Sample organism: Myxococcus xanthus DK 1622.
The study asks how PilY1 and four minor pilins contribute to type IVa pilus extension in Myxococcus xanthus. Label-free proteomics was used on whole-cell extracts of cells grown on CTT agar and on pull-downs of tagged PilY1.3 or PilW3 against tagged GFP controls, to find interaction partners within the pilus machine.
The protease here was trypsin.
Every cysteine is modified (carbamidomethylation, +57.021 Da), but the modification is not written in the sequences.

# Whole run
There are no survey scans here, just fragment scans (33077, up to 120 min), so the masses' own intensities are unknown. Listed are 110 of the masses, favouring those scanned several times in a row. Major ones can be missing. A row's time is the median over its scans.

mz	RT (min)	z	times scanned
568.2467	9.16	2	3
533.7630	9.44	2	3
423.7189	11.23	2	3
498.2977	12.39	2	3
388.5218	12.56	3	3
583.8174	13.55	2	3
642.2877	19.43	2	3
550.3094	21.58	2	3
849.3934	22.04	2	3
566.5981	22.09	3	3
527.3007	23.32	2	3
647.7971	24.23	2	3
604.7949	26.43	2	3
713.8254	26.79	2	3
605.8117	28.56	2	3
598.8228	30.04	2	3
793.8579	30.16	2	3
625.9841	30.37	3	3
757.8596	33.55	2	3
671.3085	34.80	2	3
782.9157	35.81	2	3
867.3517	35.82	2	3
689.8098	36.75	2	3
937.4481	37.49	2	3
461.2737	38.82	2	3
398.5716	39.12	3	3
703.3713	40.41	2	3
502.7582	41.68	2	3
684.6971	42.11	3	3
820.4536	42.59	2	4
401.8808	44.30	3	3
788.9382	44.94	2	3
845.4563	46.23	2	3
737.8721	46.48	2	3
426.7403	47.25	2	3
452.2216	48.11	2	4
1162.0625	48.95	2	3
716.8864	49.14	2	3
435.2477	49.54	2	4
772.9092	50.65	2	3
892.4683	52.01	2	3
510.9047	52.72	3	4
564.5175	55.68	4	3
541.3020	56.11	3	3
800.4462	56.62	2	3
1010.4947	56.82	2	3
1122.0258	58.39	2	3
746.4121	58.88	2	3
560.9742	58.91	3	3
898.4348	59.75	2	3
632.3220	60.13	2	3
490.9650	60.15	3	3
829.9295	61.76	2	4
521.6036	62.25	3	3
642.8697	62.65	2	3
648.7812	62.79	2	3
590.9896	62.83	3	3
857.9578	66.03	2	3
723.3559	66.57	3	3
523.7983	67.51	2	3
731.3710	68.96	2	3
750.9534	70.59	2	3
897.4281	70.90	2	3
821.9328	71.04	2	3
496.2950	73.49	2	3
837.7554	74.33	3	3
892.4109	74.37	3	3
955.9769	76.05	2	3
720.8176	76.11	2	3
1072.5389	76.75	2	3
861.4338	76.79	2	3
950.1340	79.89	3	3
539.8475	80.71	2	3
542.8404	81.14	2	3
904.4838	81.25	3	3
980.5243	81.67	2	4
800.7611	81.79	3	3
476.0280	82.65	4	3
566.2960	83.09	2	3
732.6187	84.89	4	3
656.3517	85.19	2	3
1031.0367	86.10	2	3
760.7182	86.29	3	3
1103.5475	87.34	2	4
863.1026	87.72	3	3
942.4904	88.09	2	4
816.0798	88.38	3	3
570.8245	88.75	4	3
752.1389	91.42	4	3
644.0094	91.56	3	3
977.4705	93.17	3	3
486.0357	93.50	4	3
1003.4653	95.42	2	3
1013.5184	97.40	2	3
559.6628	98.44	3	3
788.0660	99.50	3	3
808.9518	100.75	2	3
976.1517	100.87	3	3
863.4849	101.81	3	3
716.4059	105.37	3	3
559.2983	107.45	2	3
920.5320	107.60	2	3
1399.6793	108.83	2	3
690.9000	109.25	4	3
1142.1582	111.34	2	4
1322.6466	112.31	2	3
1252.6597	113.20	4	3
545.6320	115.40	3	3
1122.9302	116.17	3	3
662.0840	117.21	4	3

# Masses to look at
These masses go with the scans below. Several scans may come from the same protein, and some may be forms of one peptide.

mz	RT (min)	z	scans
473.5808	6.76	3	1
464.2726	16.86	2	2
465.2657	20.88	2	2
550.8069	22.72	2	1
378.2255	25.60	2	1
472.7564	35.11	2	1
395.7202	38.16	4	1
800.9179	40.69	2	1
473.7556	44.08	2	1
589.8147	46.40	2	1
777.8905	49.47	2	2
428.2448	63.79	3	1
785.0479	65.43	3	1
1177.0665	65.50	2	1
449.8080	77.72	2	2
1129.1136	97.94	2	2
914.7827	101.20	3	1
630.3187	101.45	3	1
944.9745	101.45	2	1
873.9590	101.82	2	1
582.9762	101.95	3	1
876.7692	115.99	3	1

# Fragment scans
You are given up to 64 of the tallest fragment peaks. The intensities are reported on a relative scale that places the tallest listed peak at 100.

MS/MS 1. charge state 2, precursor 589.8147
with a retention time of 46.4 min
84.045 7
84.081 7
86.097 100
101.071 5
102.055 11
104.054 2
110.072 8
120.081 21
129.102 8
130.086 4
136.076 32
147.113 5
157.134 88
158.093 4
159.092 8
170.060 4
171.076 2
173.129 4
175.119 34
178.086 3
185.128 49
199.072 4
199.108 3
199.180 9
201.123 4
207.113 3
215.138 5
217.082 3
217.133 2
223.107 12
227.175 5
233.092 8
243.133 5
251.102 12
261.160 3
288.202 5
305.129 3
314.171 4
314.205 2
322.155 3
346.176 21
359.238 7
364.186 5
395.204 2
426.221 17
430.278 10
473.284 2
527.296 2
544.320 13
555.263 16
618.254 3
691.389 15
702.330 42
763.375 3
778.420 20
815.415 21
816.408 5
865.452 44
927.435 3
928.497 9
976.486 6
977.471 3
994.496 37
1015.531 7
Ions assigned:
  84.045 immonium E-H2O
  86.097 immonium L/I
  102.055 immonium E
  120.081 immonium F
  157.134 a2
  158.093 y1-NH3
  175.119 y1
  185.128 b2
  199.072 internal ES-H2O
  215.138 internal LE-CO
  217.082 internal ES
  243.133 internal LE
  288.202 y2
  314.171 b3
  359.238 y3
  430.278 y4
  527.296 y5-NH3
  544.320 y5
  691.389 y6
  778.420 y7
  865.452 y8
  976.486 y9-H2O
  977.471 y9-NH3
  994.496 y9
Top hit: ALESSFNAAIR (near certain, 99%)
Source protein: Uncharacterized protein (MXAN_1147, Q1DD66)
Apparently also in the isolation window: YSLLFEGGHR (2+, m/z 589.80): b2 251.102, b3 364.186, y4 426.221, y5 555.263, y6 702.330, y7 815.415, y8 928.497, y9 1015.531

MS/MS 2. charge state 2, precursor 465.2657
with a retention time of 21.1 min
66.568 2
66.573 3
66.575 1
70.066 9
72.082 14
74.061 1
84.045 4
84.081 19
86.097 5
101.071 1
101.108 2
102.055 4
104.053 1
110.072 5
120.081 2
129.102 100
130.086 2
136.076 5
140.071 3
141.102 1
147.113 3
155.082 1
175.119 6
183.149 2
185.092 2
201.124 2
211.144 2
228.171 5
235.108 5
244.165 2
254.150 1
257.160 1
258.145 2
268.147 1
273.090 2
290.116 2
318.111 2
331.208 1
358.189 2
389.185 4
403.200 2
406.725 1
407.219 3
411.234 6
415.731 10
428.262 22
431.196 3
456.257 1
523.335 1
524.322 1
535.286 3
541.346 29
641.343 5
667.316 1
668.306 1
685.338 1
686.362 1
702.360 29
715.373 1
Ions assigned: none
Top hit: no reliable match

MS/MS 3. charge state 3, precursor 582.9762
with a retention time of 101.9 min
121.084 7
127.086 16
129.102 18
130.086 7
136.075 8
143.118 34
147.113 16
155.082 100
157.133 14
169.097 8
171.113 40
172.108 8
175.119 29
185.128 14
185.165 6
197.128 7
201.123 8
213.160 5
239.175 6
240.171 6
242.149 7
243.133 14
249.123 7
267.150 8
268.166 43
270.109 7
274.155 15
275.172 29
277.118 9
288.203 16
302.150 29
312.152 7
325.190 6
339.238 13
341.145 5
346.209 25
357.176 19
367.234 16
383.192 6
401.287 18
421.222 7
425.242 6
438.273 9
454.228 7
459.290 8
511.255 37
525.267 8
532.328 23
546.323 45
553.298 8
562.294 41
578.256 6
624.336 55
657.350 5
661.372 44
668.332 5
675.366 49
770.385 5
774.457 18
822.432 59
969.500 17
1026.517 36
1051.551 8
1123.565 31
Ions assigned:
  127.086 internal PG-CO
  129.102 y1-H2O
  130.086 y1-NH3
  143.118 a2
  147.113 y1
  155.082 internal PG
  157.133 internal LA-CO
  171.113 b2
  185.128 internal LA
  201.123 y2-NH3
  242.149 b3
  249.123 internal FE-CO
  268.166 internal PGL
  270.109 internal DPG
  275.172 y3
  277.118 internal FE
  302.150 internal PGF
  341.145 internal ADPG
  346.209 y4
  357.176 b4
  383.192 internal DPGL
  454.228 b5
  459.290 y5
  511.255 b6
  546.323 y6
  562.294 y11++
  578.256 internal PGFFE
  624.336 b7
  657.350 y7-H2O
  675.366 y7
  822.432 y8
  969.500 y9
  1026.517 y10
  1123.565 y11
Top hit: VAADPGLPGFFESLAGAK (near certain, 99%)
Source protein: FKBP-type peptidyl-prolyl isomerase, trigger factor family (MXAN_1178, Q1DD35)

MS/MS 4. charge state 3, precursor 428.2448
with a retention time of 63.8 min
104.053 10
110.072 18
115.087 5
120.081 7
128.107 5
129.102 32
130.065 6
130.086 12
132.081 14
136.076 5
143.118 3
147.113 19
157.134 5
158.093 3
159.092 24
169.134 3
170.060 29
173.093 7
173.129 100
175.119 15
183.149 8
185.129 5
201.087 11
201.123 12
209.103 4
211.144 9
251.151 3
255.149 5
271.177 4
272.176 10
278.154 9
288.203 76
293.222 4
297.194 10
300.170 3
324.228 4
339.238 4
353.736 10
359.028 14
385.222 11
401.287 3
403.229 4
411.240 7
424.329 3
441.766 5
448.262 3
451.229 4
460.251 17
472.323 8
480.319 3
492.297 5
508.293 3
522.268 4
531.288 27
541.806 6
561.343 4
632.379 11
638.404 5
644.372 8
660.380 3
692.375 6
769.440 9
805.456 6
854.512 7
Ions assigned:
  104.053 immonium M
  110.072 immonium H
  129.102 y1-H2O
  130.086 y1-NH3
  147.113 y1
  173.129 a2
  201.123 b2
  278.154 y2
  385.222 y7++
  441.766 y8++
  448.262 y4
  451.229 internal AELH
  541.806 y10++
  561.343 y5
  632.379 y6
  769.440 y7
Top hit: SLAELHALGIMK (near certain, 99%)
Source protein: FKBP-type peptidyl-prolyl isomerase, trigger factor family (MXAN_1178, Q1DD35)
Apparently also in the isolation window: WLKPLLAGDIR (3+, m/z 427.93): y1 175.119, y2 288.203, b2 300.170, y3 403.229, y4 460.251, y5 531.288, b5 638.404, y6 644.372, y8 854.512

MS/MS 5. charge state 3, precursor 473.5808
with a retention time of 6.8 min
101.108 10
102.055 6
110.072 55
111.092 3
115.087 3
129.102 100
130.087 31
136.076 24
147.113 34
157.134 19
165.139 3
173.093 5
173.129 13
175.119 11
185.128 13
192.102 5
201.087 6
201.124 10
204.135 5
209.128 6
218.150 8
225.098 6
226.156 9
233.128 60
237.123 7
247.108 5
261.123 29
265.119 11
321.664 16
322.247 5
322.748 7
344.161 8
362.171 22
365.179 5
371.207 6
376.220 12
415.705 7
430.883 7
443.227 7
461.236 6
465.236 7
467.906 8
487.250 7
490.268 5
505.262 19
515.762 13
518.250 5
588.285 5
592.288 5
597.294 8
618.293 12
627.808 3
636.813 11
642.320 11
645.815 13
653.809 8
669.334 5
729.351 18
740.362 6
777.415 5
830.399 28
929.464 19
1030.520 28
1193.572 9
Ions assigned:
  101.108 a1
  102.055 immonium E
  110.072 immonium H
  129.102 y1-H2O
  130.087 y1-NH3
  136.076 immonium Y
  147.113 y1
  173.093 internal TA
  201.124 y2-NH3
  209.128 b2-NH3
  218.150 y2
  225.098 internal SH
  226.156 b2
  233.128 internal PY-CO
  237.123 b4-NH3++
  247.108 internal YT-H2O
  261.123 internal PY
  265.119 internal YT
  321.664 y6++
  344.161 internal PYT-H2O
  362.171 internal PYT
  365.179 y7++
  371.207 b3-H2O
  376.220 y4
  415.705 y8++
  430.883 y12+++
  461.236 internal PYTV
  465.236 y9++
  467.906 precursor-NH3+++
  487.250 y5-H2O
  490.268 b4
  505.262 y5
  515.762 y10++
  588.285 y11-H2O++
  592.288 b11-H2O++
  597.294 y11++
  627.808 b12-H2O++
  636.813 b12++
  642.320 y6
  645.815 y12++
  729.351 y7
  777.415 b7
  830.399 y8
  929.464 y9
  1030.520 y10
  1193.572 y11
Top hit: KPYTVTSHEGTAK (near certain, 99%)
Source protein: Uncharacterized protein (MXAN_1147, Q1DD66)

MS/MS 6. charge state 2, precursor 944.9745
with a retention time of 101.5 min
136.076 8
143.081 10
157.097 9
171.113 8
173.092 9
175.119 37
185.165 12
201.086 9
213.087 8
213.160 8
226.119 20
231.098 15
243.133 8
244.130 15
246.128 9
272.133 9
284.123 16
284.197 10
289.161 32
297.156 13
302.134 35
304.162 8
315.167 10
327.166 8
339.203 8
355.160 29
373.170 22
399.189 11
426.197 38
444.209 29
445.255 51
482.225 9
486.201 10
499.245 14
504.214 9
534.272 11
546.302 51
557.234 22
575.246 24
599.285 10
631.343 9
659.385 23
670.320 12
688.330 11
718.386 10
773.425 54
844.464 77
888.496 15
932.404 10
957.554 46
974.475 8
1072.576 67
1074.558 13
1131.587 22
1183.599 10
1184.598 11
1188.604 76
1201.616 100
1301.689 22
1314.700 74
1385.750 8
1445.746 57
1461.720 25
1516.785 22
Ions assigned:
  143.081 b2
  157.097 internal GV
  173.092 internal AT
  175.119 y1
  201.086 internal EA
  213.087 internal TE-H2O
  226.119 b3-H2O
  231.098 internal TE
  243.133 internal LE
  244.130 b3
  272.133 y2-NH3
  284.123 internal ATE-H2O
  289.161 y2
  302.134 internal ATE
  355.160 b4-H2O
  373.170 b4
  426.197 b5-H2O
  444.209 b5
  445.255 y4
  546.302 y5
  557.234 b6-H2O
  575.246 b6
  659.385 y6
  670.320 b7-H2O
  688.330 b7
  773.425 y7
  844.464 y8
  932.404 b9
  957.554 y9
  1072.576 y10
  1183.599 y11-H2O
  1184.598 y11-NH3
  1201.616 y11
  1314.700 y12
  1445.746 y13
  1516.785 y14
Top hit: AATEAMLEDLANLTGVNR (near certain, 99%)
Source protein: FKBP-type peptidyl-prolyl isomerase, trigger factor family (MXAN_1178, Q1DD35)

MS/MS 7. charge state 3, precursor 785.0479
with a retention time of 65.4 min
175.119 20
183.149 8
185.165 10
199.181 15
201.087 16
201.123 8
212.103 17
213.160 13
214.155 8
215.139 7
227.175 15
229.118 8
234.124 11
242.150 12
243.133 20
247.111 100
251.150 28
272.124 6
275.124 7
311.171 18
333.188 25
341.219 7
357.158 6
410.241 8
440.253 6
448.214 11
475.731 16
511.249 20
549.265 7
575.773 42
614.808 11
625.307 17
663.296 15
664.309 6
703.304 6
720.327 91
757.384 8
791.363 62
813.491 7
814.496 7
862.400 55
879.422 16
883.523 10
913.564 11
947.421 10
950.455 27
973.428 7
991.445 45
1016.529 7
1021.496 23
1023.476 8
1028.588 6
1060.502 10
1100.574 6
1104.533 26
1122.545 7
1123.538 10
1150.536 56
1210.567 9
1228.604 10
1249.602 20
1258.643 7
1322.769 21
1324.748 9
Ions assigned:
  175.119 y1
  185.165 internal VL-CO
  201.087 internal EA
  201.123 internal IS
  213.160 internal VL
  215.139 internal LE-CO
  229.118 internal EV
  243.133 internal LE
  251.150 b2
  272.124 internal EAA
  333.188 y3
  448.214 y4
  475.731 b9++
  511.249 b10++
  549.265 y5
  575.773 b11++
  625.307 b12++
  703.304 y7-NH3
  720.327 y7
  791.363 y8
  862.400 y9
  879.422 b8
  950.455 b9
  973.428 y10-H2O
  991.445 y10
  1021.496 b10
  1104.533 y11
  1122.545 a11
  1150.536 b11
  1249.602 b12
Top hit: LHPISSDEAAEVLEAAGNTDASR (near certain, 99%)
Source protein: Uncharacterized protein (MXAN_1147, Q1DD66)

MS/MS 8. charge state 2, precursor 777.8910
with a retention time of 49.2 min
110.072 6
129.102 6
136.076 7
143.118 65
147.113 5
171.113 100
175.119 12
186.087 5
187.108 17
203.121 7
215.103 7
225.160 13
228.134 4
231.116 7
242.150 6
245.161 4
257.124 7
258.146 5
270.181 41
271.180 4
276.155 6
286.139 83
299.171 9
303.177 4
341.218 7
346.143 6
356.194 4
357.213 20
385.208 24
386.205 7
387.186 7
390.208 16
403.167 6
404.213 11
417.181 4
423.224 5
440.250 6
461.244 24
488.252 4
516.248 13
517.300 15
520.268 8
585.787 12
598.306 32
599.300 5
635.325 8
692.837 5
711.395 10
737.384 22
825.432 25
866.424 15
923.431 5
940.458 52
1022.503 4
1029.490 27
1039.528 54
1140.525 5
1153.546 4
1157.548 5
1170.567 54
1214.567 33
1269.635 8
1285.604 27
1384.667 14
Ions assigned:
  110.072 immonium H
  143.118 a2
  171.113 b2
  175.119 y1
  187.108 internal DV-CO
  203.121 internal VM-CO
  215.103 internal DV
  228.134 internal NL
  231.116 internal VM
  258.146 a3
  286.139 b3
  303.177 y2
  346.143 internal DVM
  357.213 a4
  385.208 b4
  390.208 y3
  404.213 y7-H2O++
  461.244 y4
  488.252 a5
  516.248 b5
  520.268 y9++
  585.787 y10++
  598.306 y5
  635.325 y11++
  692.837 y12++
  711.395 y6
  825.432 y7
  923.431 y8-NH3
  940.458 y8
  1022.503 y9-NH3
  1039.528 y9
  1153.546 y10-NH3
  1170.567 y10
  1269.635 y11
  1384.667 y12
Top hit: GLDVMVDNLHASQR (near certain, 99%)
Source protein: Uncharacterized protein (MXAN_1147, Q1DD66)
Apparently also in the isolation window: AVVAGQYEGYLQEK (2+, m/z 777.89): y1 147.113, b3 270.181, y2 276.155, b4 341.218, y4 517.300, y6 737.384, y7 866.424, y8 1029.490, y9 1157.548, y10 1214.567, y11 1285.604

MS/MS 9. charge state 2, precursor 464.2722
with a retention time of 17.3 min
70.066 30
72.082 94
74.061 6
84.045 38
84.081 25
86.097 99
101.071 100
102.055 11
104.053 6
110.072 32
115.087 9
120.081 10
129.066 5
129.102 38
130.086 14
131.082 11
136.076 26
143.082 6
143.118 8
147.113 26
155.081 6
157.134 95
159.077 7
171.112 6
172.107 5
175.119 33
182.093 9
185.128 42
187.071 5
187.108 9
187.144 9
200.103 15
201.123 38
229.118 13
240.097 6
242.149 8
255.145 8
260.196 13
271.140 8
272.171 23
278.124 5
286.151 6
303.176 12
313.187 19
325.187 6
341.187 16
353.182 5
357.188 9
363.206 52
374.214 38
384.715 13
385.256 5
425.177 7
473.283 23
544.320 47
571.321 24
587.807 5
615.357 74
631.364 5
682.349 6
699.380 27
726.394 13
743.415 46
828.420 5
Ions assigned:
  72.082 immonium V
  84.045 immonium Q-NH3
  86.097 immonium L/I
  101.071 immonium Q
  115.087 internal AA-CO
  143.082 internal AA
  143.118 internal AV-CO
  157.134 a2
  171.112 internal AV
  172.107 internal QA-CO
  175.119 y1
  185.128 b2
  200.103 internal QA
  242.149 internal LQ
  271.140 internal QAA
  286.151 y2-NH3
  303.176 y2
  313.187 b3
  357.188 y3-NH3
  374.214 y3
  473.283 y4
  544.320 y5
  615.357 y6
  726.394 y7-NH3
  743.415 y7
Top hit: ALQAAVAQR (near certain, 99%)
Source protein: DUF6484 domain-containing protein (MXAN_0284, Q1DFK9)

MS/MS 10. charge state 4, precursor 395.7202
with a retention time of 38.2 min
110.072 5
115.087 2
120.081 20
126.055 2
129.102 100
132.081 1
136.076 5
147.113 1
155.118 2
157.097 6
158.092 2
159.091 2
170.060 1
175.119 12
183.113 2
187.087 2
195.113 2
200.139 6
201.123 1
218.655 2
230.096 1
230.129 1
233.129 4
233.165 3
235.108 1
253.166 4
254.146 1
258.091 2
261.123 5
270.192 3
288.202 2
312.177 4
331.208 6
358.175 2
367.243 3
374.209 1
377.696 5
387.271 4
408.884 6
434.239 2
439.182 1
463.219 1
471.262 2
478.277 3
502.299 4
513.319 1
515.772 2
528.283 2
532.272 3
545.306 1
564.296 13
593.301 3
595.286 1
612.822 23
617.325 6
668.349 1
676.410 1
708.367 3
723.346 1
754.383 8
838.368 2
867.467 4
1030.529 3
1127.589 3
Ions assigned:
  110.072 immonium H
  129.102 a2
  136.076 immonium Y
  157.097 b2
  158.092 y1-NH3
  175.119 y1
  195.113 internal PP
  200.139 a3
  233.129 internal PY-CO
  261.123 internal PY
  270.192 y2-H2O
  288.202 y2
  358.175 internal PPY
  374.209 internal PYL
  377.696 y6++
  387.271 y3
  408.884 y10+++
  434.239 y7++
  471.262 internal PPYL
  502.299 y4
  515.772 y8++
  564.296 y9++
  612.822 y10++
  617.325 y5
  723.346 internal PPYLHD
  754.383 y6
  867.467 y7
  1030.529 y8
  1127.589 y9
Top hit: GVAKPPYLHDDVIR (near certain, 99%)
Source protein: Uncharacterized protein (MXAN_1147, Q1DD66)

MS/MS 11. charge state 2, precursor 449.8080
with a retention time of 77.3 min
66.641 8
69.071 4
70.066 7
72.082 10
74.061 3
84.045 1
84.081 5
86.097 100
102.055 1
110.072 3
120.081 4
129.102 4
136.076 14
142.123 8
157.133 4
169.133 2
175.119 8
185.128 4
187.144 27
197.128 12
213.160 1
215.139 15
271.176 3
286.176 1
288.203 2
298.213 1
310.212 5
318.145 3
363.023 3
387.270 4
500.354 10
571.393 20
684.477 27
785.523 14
Ions assigned:
  72.082 immonium V
  74.061 immonium T
  86.097 immonium L/I
  157.133 internal LA-CO
  175.119 y1
  185.128 internal LA
  187.144 a2
  197.128 b2-H2O
  213.160 internal LV
  215.139 b2
  271.176 y2-NH3
  286.176 internal TLA
  288.203 y2
  298.213 internal LAL
  310.212 b3-H2O
  387.270 y3
  500.354 y4
  571.393 y5
  684.477 y6
  785.523 y7
Top hit: ITLALVLR (near certain, 99%)
Source protein: FKBP-type peptidyl-prolyl isomerase, trigger factor family (MXAN_1178, Q1DD35)

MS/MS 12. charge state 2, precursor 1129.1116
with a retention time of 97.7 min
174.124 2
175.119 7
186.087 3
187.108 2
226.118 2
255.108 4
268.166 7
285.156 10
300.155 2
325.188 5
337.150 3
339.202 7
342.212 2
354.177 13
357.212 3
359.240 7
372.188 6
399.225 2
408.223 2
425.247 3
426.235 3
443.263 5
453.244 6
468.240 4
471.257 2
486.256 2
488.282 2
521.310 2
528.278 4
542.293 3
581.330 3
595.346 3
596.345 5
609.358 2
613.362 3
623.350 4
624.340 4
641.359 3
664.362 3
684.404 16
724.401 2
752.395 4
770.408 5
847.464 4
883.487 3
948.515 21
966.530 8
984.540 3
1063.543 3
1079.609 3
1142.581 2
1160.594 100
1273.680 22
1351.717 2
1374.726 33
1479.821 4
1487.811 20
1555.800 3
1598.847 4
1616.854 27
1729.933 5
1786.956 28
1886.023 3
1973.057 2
Ions assigned:
  175.119 y1
  186.087 internal GQ
  187.108 internal SV
  285.156 b3
  300.155 internal GIE
  342.212 y3-NH3
  354.177 b4-H2O
  357.212 internal SVGI
  359.240 y3
  372.188 b4
  399.225 internal VGIE
  443.263 a5
  453.244 b5-H2O
  471.257 b5
  488.282 y4
  528.278 b6
  613.362 a7
  623.350 b7-H2O
  624.340 b7-NH3
  641.359 b7
  684.404 y6
  752.395 b8-H2O
  770.408 b8
  847.464 y7
  883.487 b9
  948.515 y8
  966.530 b10-H2O
  984.540 b10
  1063.543 y9
  1079.609 b11-H2O
  1142.581 y10-H2O
  1160.594 y10
  1273.680 y11
  1374.726 y12
  1487.811 y13
  1555.800 b15-H2O
  1598.847 y14-H2O
  1616.854 y14
  1729.933 y15
  1786.956 y16
  1886.023 y17
  1973.057 y18
Top hit: VGQSVGIELTLPDTYPVEALR (near certain, 99%)
Source protein: FKBP-type peptidyl-prolyl isomerase, trigger factor family (MXAN_1178, Q1DD35)

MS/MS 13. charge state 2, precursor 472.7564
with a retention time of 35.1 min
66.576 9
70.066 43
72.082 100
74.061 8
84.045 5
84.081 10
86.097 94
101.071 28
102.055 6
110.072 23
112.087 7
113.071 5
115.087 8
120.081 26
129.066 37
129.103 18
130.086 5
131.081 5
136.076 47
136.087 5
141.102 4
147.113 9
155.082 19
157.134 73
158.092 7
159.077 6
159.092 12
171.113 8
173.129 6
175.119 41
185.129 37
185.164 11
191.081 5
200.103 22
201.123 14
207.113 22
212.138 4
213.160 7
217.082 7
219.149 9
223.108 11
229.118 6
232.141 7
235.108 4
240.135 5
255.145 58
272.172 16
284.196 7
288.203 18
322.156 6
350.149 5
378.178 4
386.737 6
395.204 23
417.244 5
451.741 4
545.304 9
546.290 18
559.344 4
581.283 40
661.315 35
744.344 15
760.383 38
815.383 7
Ions assigned:
  72.082 immonium V
  84.045 immonium E-H2O
  86.097 immonium L/I
  102.055 immonium E
  112.087 immonium R-NH3
  157.134 a2
  158.092 y1-NH3
  175.119 y1
  185.129 b2
  185.164 internal LV-CO
  213.160 internal LV
  284.196 b3
  288.203 y2
  322.156 y5-H2O++
  417.244 y3
  546.290 y4
  661.315 y5
  760.383 y6
Top hit: ALVDEELR (toss-up, 50%) or ALVDEEIR (toss-up, 50%)
These differ only by I and L, which have the same mass.
Source protein: FKBP-type peptidyl-prolyl isomerase, trigger factor family (MXAN_1178, Q1DD35)
Apparently also in the isolation window: GAAYWYGR (2+, m/z 472.22): b2 129.066, b3 200.103, y2 232.141, y3 395.204, y4 581.283, y5 744.344, y6 815.383

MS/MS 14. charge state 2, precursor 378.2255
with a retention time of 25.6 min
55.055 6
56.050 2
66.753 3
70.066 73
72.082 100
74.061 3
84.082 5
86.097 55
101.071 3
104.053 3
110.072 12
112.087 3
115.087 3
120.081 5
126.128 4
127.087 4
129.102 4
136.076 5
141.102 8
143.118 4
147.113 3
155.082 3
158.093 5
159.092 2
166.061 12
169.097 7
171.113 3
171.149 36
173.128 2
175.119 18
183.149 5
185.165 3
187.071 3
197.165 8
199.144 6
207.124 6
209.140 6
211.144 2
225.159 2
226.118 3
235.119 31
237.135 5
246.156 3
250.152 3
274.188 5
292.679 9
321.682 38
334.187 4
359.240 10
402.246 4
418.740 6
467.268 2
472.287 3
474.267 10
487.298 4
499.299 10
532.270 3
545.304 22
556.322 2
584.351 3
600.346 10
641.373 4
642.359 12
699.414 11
Ions assigned:
  70.066 immonium P
  86.097 immonium L/I
  112.087 immonium R-NH3
  158.093 y1-NH3
  175.119 y1
  183.149 a2
  211.144 b2
  246.156 y2
  321.682 y6++
  359.240 y3
  474.267 y4
  545.304 y5
  642.359 y6
Top hit: LPADLAR (toss-up, 50%) or IPADIAR (toss-up, 50%)
These differ only by I and L, which have the same mass.
Source protein: Dihydrofolate reductase (folA, Q1CZU3)

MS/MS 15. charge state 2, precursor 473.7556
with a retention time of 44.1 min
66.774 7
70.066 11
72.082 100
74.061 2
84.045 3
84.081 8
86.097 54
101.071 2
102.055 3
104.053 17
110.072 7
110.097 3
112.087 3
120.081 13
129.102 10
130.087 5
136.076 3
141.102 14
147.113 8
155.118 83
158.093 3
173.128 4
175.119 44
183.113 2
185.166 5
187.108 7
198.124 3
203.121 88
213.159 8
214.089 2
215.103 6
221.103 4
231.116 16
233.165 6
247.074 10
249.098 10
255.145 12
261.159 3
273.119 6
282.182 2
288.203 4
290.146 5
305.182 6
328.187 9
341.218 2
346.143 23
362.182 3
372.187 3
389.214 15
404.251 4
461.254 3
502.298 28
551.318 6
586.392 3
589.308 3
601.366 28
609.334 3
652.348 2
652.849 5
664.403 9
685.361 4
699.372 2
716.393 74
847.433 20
Ions assigned:
  72.082 immonium V
  86.097 immonium L/I
  104.053 immonium M
  112.087 immonium R-NH3
  158.093 y1-NH3
  175.119 y1
  185.166 internal VL-CO
  187.108 internal DV-CO
  203.121 a2
  213.159 internal VL
  215.103 internal DV
  231.116 b2
  247.074 internal MD
  273.119 y2-NH3
  290.146 y2
  328.187 internal DVL
  346.143 b3
  372.187 y3-NH3
  389.214 y3
  502.298 y4
  601.366 y5
  699.372 y6-NH3
  716.393 y6
  847.433 y7
Top hit: VMDVLVDR (near certain, 99%)
Source protein: FKBP-type peptidyl-prolyl isomerase, trigger factor family (MXAN_1178, Q1DD35)

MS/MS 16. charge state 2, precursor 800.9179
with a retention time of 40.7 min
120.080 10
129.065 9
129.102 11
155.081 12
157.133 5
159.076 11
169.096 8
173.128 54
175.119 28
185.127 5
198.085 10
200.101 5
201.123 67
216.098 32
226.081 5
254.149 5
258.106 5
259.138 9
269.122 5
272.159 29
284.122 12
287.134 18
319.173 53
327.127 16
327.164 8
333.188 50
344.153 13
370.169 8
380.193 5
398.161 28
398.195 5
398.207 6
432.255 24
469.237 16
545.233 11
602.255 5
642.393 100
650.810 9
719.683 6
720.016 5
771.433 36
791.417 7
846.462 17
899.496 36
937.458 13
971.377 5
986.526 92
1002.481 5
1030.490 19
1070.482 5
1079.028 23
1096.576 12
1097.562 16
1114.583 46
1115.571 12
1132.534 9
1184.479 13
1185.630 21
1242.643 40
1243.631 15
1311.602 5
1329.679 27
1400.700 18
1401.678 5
Ions assigned:
  129.065 internal GA
  157.133 internal LA-CO
  159.076 internal AS
  173.128 a2
  175.119 y1
  185.127 internal LA
  198.085 internal QS-H2O
  200.101 internal AQ
  201.123 b2
  216.098 internal QS
  254.149 b3-H2O
  258.106 internal QE
  269.122 internal AQS-H2O
  272.159 b3
  287.134 internal AQS
  319.173 y3
  398.207 b5-H2O
  432.255 y4
  469.237 b6-H2O
  642.393 y6
  771.433 y7
  899.496 y8
  986.526 y9
  1096.576 y10-H2O
  1097.562 y10-NH3
  1114.583 y10
  1185.630 y11
  1242.643 y12
  1329.679 y13
  1400.700 y14
Top hit: SLASGAQSQEPILGSR (near certain, 99%)
Source protein: DUF6484 domain-containing protein (MXAN_0284, Q1DFK9)

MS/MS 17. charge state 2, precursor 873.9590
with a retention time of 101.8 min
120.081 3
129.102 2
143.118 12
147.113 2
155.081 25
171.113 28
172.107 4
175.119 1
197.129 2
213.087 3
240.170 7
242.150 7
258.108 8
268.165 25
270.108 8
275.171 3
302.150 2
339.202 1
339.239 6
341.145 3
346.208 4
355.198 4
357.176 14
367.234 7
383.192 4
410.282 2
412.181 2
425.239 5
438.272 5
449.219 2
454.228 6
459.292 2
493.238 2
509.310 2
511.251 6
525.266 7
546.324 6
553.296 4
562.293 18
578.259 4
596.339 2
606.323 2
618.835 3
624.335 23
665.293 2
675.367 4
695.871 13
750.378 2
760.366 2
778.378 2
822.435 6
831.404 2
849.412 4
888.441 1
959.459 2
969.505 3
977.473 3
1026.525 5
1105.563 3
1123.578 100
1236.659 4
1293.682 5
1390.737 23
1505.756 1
The same neutral mass as scan 3, in a different charge state and at about the same time. Shared peaks include scan 3's y5, y6, y7, y8, y9, y10, y11 and y11++.
Ions assigned:
  120.081 immonium F
  129.102 y1-H2O
  143.118 a2
  147.113 y1
  155.081 internal PG
  171.113 b2
  213.087 internal DP
  242.150 b3
  258.108 internal AAD
  268.165 internal PGL
  270.108 internal DPG
  275.171 y3
  302.150 internal PGF
  341.145 internal ADPG
  346.208 y4
  357.176 b4
  383.192 internal DPGL
  449.219 internal PGFF
  454.228 b5
  459.292 y5
  493.238 b6-H2O
  511.251 b6
  546.324 y6
  562.293 y11++
  578.259 internal PGFFE
  596.339 a7
  606.323 b7-H2O
  618.835 y12++
  624.335 b7
  665.293 internal PGFFES
  675.367 y7
  695.871 y14++
  822.435 y8
  969.505 y9
  1026.525 y10
  1105.563 y11-H2O
  1123.578 y11
  1236.659 y12
  1293.682 y13
  1390.737 y14
  1505.756 y15
Top hit: VAADPGLPGFFESLAGAK (near certain, 99%)
Source protein: FKBP-type peptidyl-prolyl isomerase, trigger factor family (MXAN_1178, Q1DD35)

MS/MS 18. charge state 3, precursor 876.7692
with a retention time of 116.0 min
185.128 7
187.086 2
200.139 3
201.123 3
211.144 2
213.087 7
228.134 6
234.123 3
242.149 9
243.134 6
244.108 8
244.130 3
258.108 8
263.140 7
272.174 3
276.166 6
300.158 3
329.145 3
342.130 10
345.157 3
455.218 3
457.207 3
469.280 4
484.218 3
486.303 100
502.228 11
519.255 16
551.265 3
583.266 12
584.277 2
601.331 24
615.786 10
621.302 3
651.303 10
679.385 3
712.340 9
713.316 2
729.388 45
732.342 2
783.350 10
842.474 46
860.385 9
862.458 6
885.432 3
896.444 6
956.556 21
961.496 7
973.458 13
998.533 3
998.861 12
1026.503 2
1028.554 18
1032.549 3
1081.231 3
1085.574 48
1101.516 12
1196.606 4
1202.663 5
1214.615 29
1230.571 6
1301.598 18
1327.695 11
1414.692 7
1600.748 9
Ions assigned:
  185.128 internal AL
  211.144 internal PL
  213.087 internal PD
  242.149 internal LQ
  243.134 internal EL
  244.108 internal GW
  244.130 b2
  258.108 internal QE
  276.166 y2
  300.158 internal LEG
  329.145 internal QEA
  342.130 internal PDE
  469.280 y4-NH3
  486.303 y4
  502.228 b4-NH3
  519.255 b4
  551.265 b9++
  601.331 y5
  615.786 b10++
  651.303 b11++
  729.388 y6
  842.474 y7
  860.385 b7
  973.458 b8
  1028.554 y8
  1085.574 y9
  1101.516 b9
  1196.606 y10-H2O
  1214.615 y10
  1230.571 b10
  1301.598 b11
  1327.695 y11
  1414.692 b12
  1600.748 b14
Top hit: KDFQPDELQEALEGWLQDPLTR (near certain, 99%)
Source protein: FKBP-type peptidyl-prolyl isomerase, trigger factor family (MXAN_1178, Q1DD35)

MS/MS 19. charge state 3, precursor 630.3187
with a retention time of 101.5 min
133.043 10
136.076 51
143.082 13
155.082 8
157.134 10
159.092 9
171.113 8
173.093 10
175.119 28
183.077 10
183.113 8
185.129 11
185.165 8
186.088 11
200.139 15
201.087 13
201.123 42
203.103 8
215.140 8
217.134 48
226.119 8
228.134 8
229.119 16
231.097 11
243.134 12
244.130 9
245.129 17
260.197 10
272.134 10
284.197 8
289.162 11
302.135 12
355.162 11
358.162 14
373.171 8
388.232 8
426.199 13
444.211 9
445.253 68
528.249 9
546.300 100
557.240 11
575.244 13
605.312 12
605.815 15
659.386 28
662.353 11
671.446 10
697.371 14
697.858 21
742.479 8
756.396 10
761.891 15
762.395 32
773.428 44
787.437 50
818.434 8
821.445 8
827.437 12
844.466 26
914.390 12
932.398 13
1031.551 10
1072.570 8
Same neutral mass as scan 6, in a different charge state and at about the same time. The peaks in common include that scan's y1, y2, y4, y5, y6, y7, y8 and y10.
Ions assigned:
  143.082 b2
  155.082 internal AT-H2O
  157.134 internal LA-CO
  173.093 internal AT
  175.119 y1
  183.077 internal EA-H2O
  185.129 internal LA
  186.088 internal AN
  200.139 internal NL-CO
  201.087 internal EA
  201.123 internal DL-CO
  203.103 internal TE-CO
  215.140 internal LT
  226.119 b3-H2O
  228.134 internal NL
  229.119 internal DL
  231.097 internal TE
  243.134 internal LE
  244.130 b3
  272.134 y2-NH3
  289.162 y2
  302.135 internal ATE
  355.162 b4-H2O
  358.162 internal LED
  373.171 b4
  388.232 y3
  426.199 b5-H2O
  444.211 b5
  445.253 y4
  546.300 y5
  557.240 b6-H2O
  575.244 b6
  659.386 y6
  756.396 y7-NH3
  773.428 y7
  827.437 y8-NH3
  844.466 y8
  914.390 b9-H2O
  932.398 b9
  1072.570 y10
Top hit: AATEAMLEDLANLTGVNR (near certain, 99%)
Source protein: FKBP-type peptidyl-prolyl isomerase, trigger factor family (MXAN_1178, Q1DD35)

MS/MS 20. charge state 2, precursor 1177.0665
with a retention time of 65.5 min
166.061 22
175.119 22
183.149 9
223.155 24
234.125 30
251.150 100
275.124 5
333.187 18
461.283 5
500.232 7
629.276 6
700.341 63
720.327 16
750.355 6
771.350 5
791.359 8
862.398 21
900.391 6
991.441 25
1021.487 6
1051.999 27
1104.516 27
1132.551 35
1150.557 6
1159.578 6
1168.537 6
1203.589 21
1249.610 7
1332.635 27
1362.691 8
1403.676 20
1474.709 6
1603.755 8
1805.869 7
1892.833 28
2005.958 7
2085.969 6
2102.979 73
The same neutral mass as scan 7, in a different charge state and at about the same time. Recurring here: scan 7's b12, y1, y3, y7, y8, y9, y10 and y11.
Ions assigned:
  175.119 y1
  223.155 a2
  251.150 b2
  333.187 y3
  461.283 b4
  500.232 internal PISSD
  629.276 internal PISSDE
  720.327 y7
  791.359 y8
  862.398 y9
  991.441 y10
  1021.487 b10
  1051.999 y21++
  1104.516 y11
  1150.557 b11
  1168.537 precursor-NH3++
  1203.589 y12
  1249.610 b12
  1332.635 y13
  1362.691 b13
  1403.676 y14
  1474.709 y15
  1603.755 y16
  1892.833 y19
  2005.958 y20
  2085.969 y21-NH3
  2102.979 y21
Top hit: LHPISSDEAAEVLEAAGNTDASR (near certain, 99%)
Source protein: Uncharacterized protein (MXAN_1147, Q1DD66)

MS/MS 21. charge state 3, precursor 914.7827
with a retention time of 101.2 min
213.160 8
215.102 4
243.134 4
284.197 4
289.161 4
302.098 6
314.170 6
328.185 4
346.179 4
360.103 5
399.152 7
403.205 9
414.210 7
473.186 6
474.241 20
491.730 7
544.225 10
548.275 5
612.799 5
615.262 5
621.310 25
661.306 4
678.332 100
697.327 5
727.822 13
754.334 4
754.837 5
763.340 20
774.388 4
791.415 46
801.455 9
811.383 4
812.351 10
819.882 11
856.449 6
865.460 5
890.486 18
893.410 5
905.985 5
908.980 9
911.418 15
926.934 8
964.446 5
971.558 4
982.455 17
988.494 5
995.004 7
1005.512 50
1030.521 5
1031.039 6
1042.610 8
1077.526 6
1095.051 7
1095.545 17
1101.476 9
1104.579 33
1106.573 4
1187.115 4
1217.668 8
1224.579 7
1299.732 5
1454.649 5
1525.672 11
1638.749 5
Ions assigned:
  213.160 internal LV
  215.102 internal DV
  243.134 internal LE
  284.197 internal VAL
  289.161 y2
  302.098 internal GED
  314.170 internal ALE
  328.185 internal LVD
  360.103 internal EDD
  399.152 internal PGED
  403.205 y3
  414.210 b3
  473.186 internal LEDD
  474.241 y4
  491.730 b9++
  548.275 b10++
  612.799 b11++
  621.310 y5
  661.306 y6-NH3
  678.332 y6
  697.327 b6
  727.822 b13++
  754.334 b14-H2O++
  754.837 b14-H2O++ M+1
  763.340 b14++
  774.388 y7-NH3
  791.415 y7
  812.351 b7
  819.882 b15++
  890.486 y8
  893.410 b8-H2O
  911.418 b8
  926.934 b17++
  964.446 b9-H2O
  982.455 b9
  988.494 y9-NH3
  1005.512 y9
  1077.526 b10-H2O
  1095.545 b10
  1104.579 y10
  1217.668 y11
  1224.579 b11
  1454.649 b13
  1525.672 b14
  1638.749 b15
Top hit: ERQPGEDVALEDDALVDVLGFANNR (near certain, 99%)
Source protein: FKBP-type peptidyl-prolyl isomerase, trigger factor family (MXAN_1178, Q1DD35)

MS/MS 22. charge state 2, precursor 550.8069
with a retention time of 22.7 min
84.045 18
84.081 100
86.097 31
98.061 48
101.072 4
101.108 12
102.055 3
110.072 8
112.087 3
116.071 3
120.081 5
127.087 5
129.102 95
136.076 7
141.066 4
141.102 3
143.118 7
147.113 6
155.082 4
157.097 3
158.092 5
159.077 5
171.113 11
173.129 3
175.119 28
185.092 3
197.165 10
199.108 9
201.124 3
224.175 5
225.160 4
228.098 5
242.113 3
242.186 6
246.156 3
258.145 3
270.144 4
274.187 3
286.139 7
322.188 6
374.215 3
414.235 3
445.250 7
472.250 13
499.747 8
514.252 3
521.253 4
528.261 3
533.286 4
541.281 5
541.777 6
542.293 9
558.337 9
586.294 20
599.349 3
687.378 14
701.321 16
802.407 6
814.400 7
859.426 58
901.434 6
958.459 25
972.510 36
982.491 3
Ions assigned:
  84.045 immonium E-H2O
  84.081 immonium K-NH3
  86.097 immonium L/I
  101.072 immonium Q
  101.108 a1
  102.055 immonium E
  112.087 immonium R-NH3
  158.092 y1-NH3
  175.119 y1
  224.175 b2-H2O
  225.160 b2-NH3
  242.186 b2
  246.156 y2
  286.139 internal LGD
  374.215 y3
  414.235 b4
  445.250 y4
  542.293 precursor-NH3++
  558.337 y5
  687.378 y6
  802.407 y7
  859.426 y8
  972.510 y9
Top hit: KLGDELAQAR (near certain, 99%)
Source protein: FKBP-type peptidyl-prolyl isomerase, trigger factor family (MXAN_1178, Q1DD35)

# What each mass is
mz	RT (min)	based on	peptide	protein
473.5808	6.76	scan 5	KPYTVTSHEGTAK	Uncharacterized protein (Q1DD66)
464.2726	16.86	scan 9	ALQAAVAQR	DUF6484 domain-containing protein (Q1DFK9)
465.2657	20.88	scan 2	unassigned	-
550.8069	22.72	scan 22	KLGDELAQAR	FKBP-type peptidyl-prolyl isomerase, trigger factor family (Q1DD35)
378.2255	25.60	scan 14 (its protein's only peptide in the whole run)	LPADLAR (I or L uncertain)	folA (rests on one peptide)
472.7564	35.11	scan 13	ALVDEELR (I or L uncertain)	FKBP-type peptidyl-prolyl isomerase, trigger factor family (Q1DD35)
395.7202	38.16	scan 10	GVAKPPYLHDDVIR	Uncharacterized protein (Q1DD66)
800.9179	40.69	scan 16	SLASGAQSQEPILGSR	DUF6484 domain-containing protein (Q1DFK9)
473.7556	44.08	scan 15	VMDVLVDR	FKBP-type peptidyl-prolyl isomerase, trigger factor family (Q1DD35)
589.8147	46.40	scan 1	ALESSFNAAIR	Uncharacterized protein (Q1DD66)
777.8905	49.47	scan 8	GLDVMVDNLHASQR	Uncharacterized protein (Q1DD66)
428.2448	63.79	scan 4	SLAELHALGIMK	FKBP-type peptidyl-prolyl isomerase, trigger factor family (Q1DD35)
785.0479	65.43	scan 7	LHPISSDEAAEVLEAAGNTDASR	Uncharacterized protein (Q1DD66)
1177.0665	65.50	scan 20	LHPISSDEAAEVLEAAGNTDASR	Uncharacterized protein (Q1DD66)
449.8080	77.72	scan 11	ITLALVLR	FKBP-type peptidyl-prolyl isomerase, trigger factor family (Q1DD35)
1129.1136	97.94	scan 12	VGQSVGIELTLPDTYPVEALR	FKBP-type peptidyl-prolyl isomerase, trigger factor family (Q1DD35)
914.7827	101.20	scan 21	ERQPGEDVALEDDALVDVLGFANNR	FKBP-type peptidyl-prolyl isomerase, trigger factor family (Q1DD35)
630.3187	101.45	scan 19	AATEAMLEDLANLTGVNR	FKBP-type peptidyl-prolyl isomerase, trigger factor family (Q1DD35)
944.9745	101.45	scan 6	AATEAMLEDLANLTGVNR	FKBP-type peptidyl-prolyl isomerase, trigger factor family (Q1DD35)
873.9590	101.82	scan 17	VAADPGLPGFFESLAGAK	FKBP-type peptidyl-prolyl isomerase, trigger factor family (Q1DD35)
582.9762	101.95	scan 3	VAADPGLPGFFESLAGAK	FKBP-type peptidyl-prolyl isomerase, trigger factor family (Q1DD35)
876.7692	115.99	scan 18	KDFQPDELQEALEGWLQDPLTR	FKBP-type peptidyl-prolyl isomerase, trigger factor family (Q1DD35)

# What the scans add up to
- Scans 1, 5, 7, 8, 10 and 20: 5 peptides of Uncharacterized protein (MXAN_1147, Q1DD66). These scans cover residues 163-187, 277-290, 299-311 and 494-516 of its 525 residues.
- Scans 3, 4, 6, 11, 12, 13, 15, 17, 18, 19, 21 and 22: 10 peptides of FKBP-type peptidyl-prolyl isomerase, trigger factor family (MXAN_1178, Q1DD35). These scans cover residues 61-72, 130-154, 168-206, 247-256, 268-275, 283-290, 304-325, 332-339 and 352-369 of its 410 residues.
- Scans 9 and 16: 2 peptides of DUF6484 domain-containing protein (MXAN_0284, Q1DFK9). These scans cover residues 9-24 and 61-69 of its 174 residues.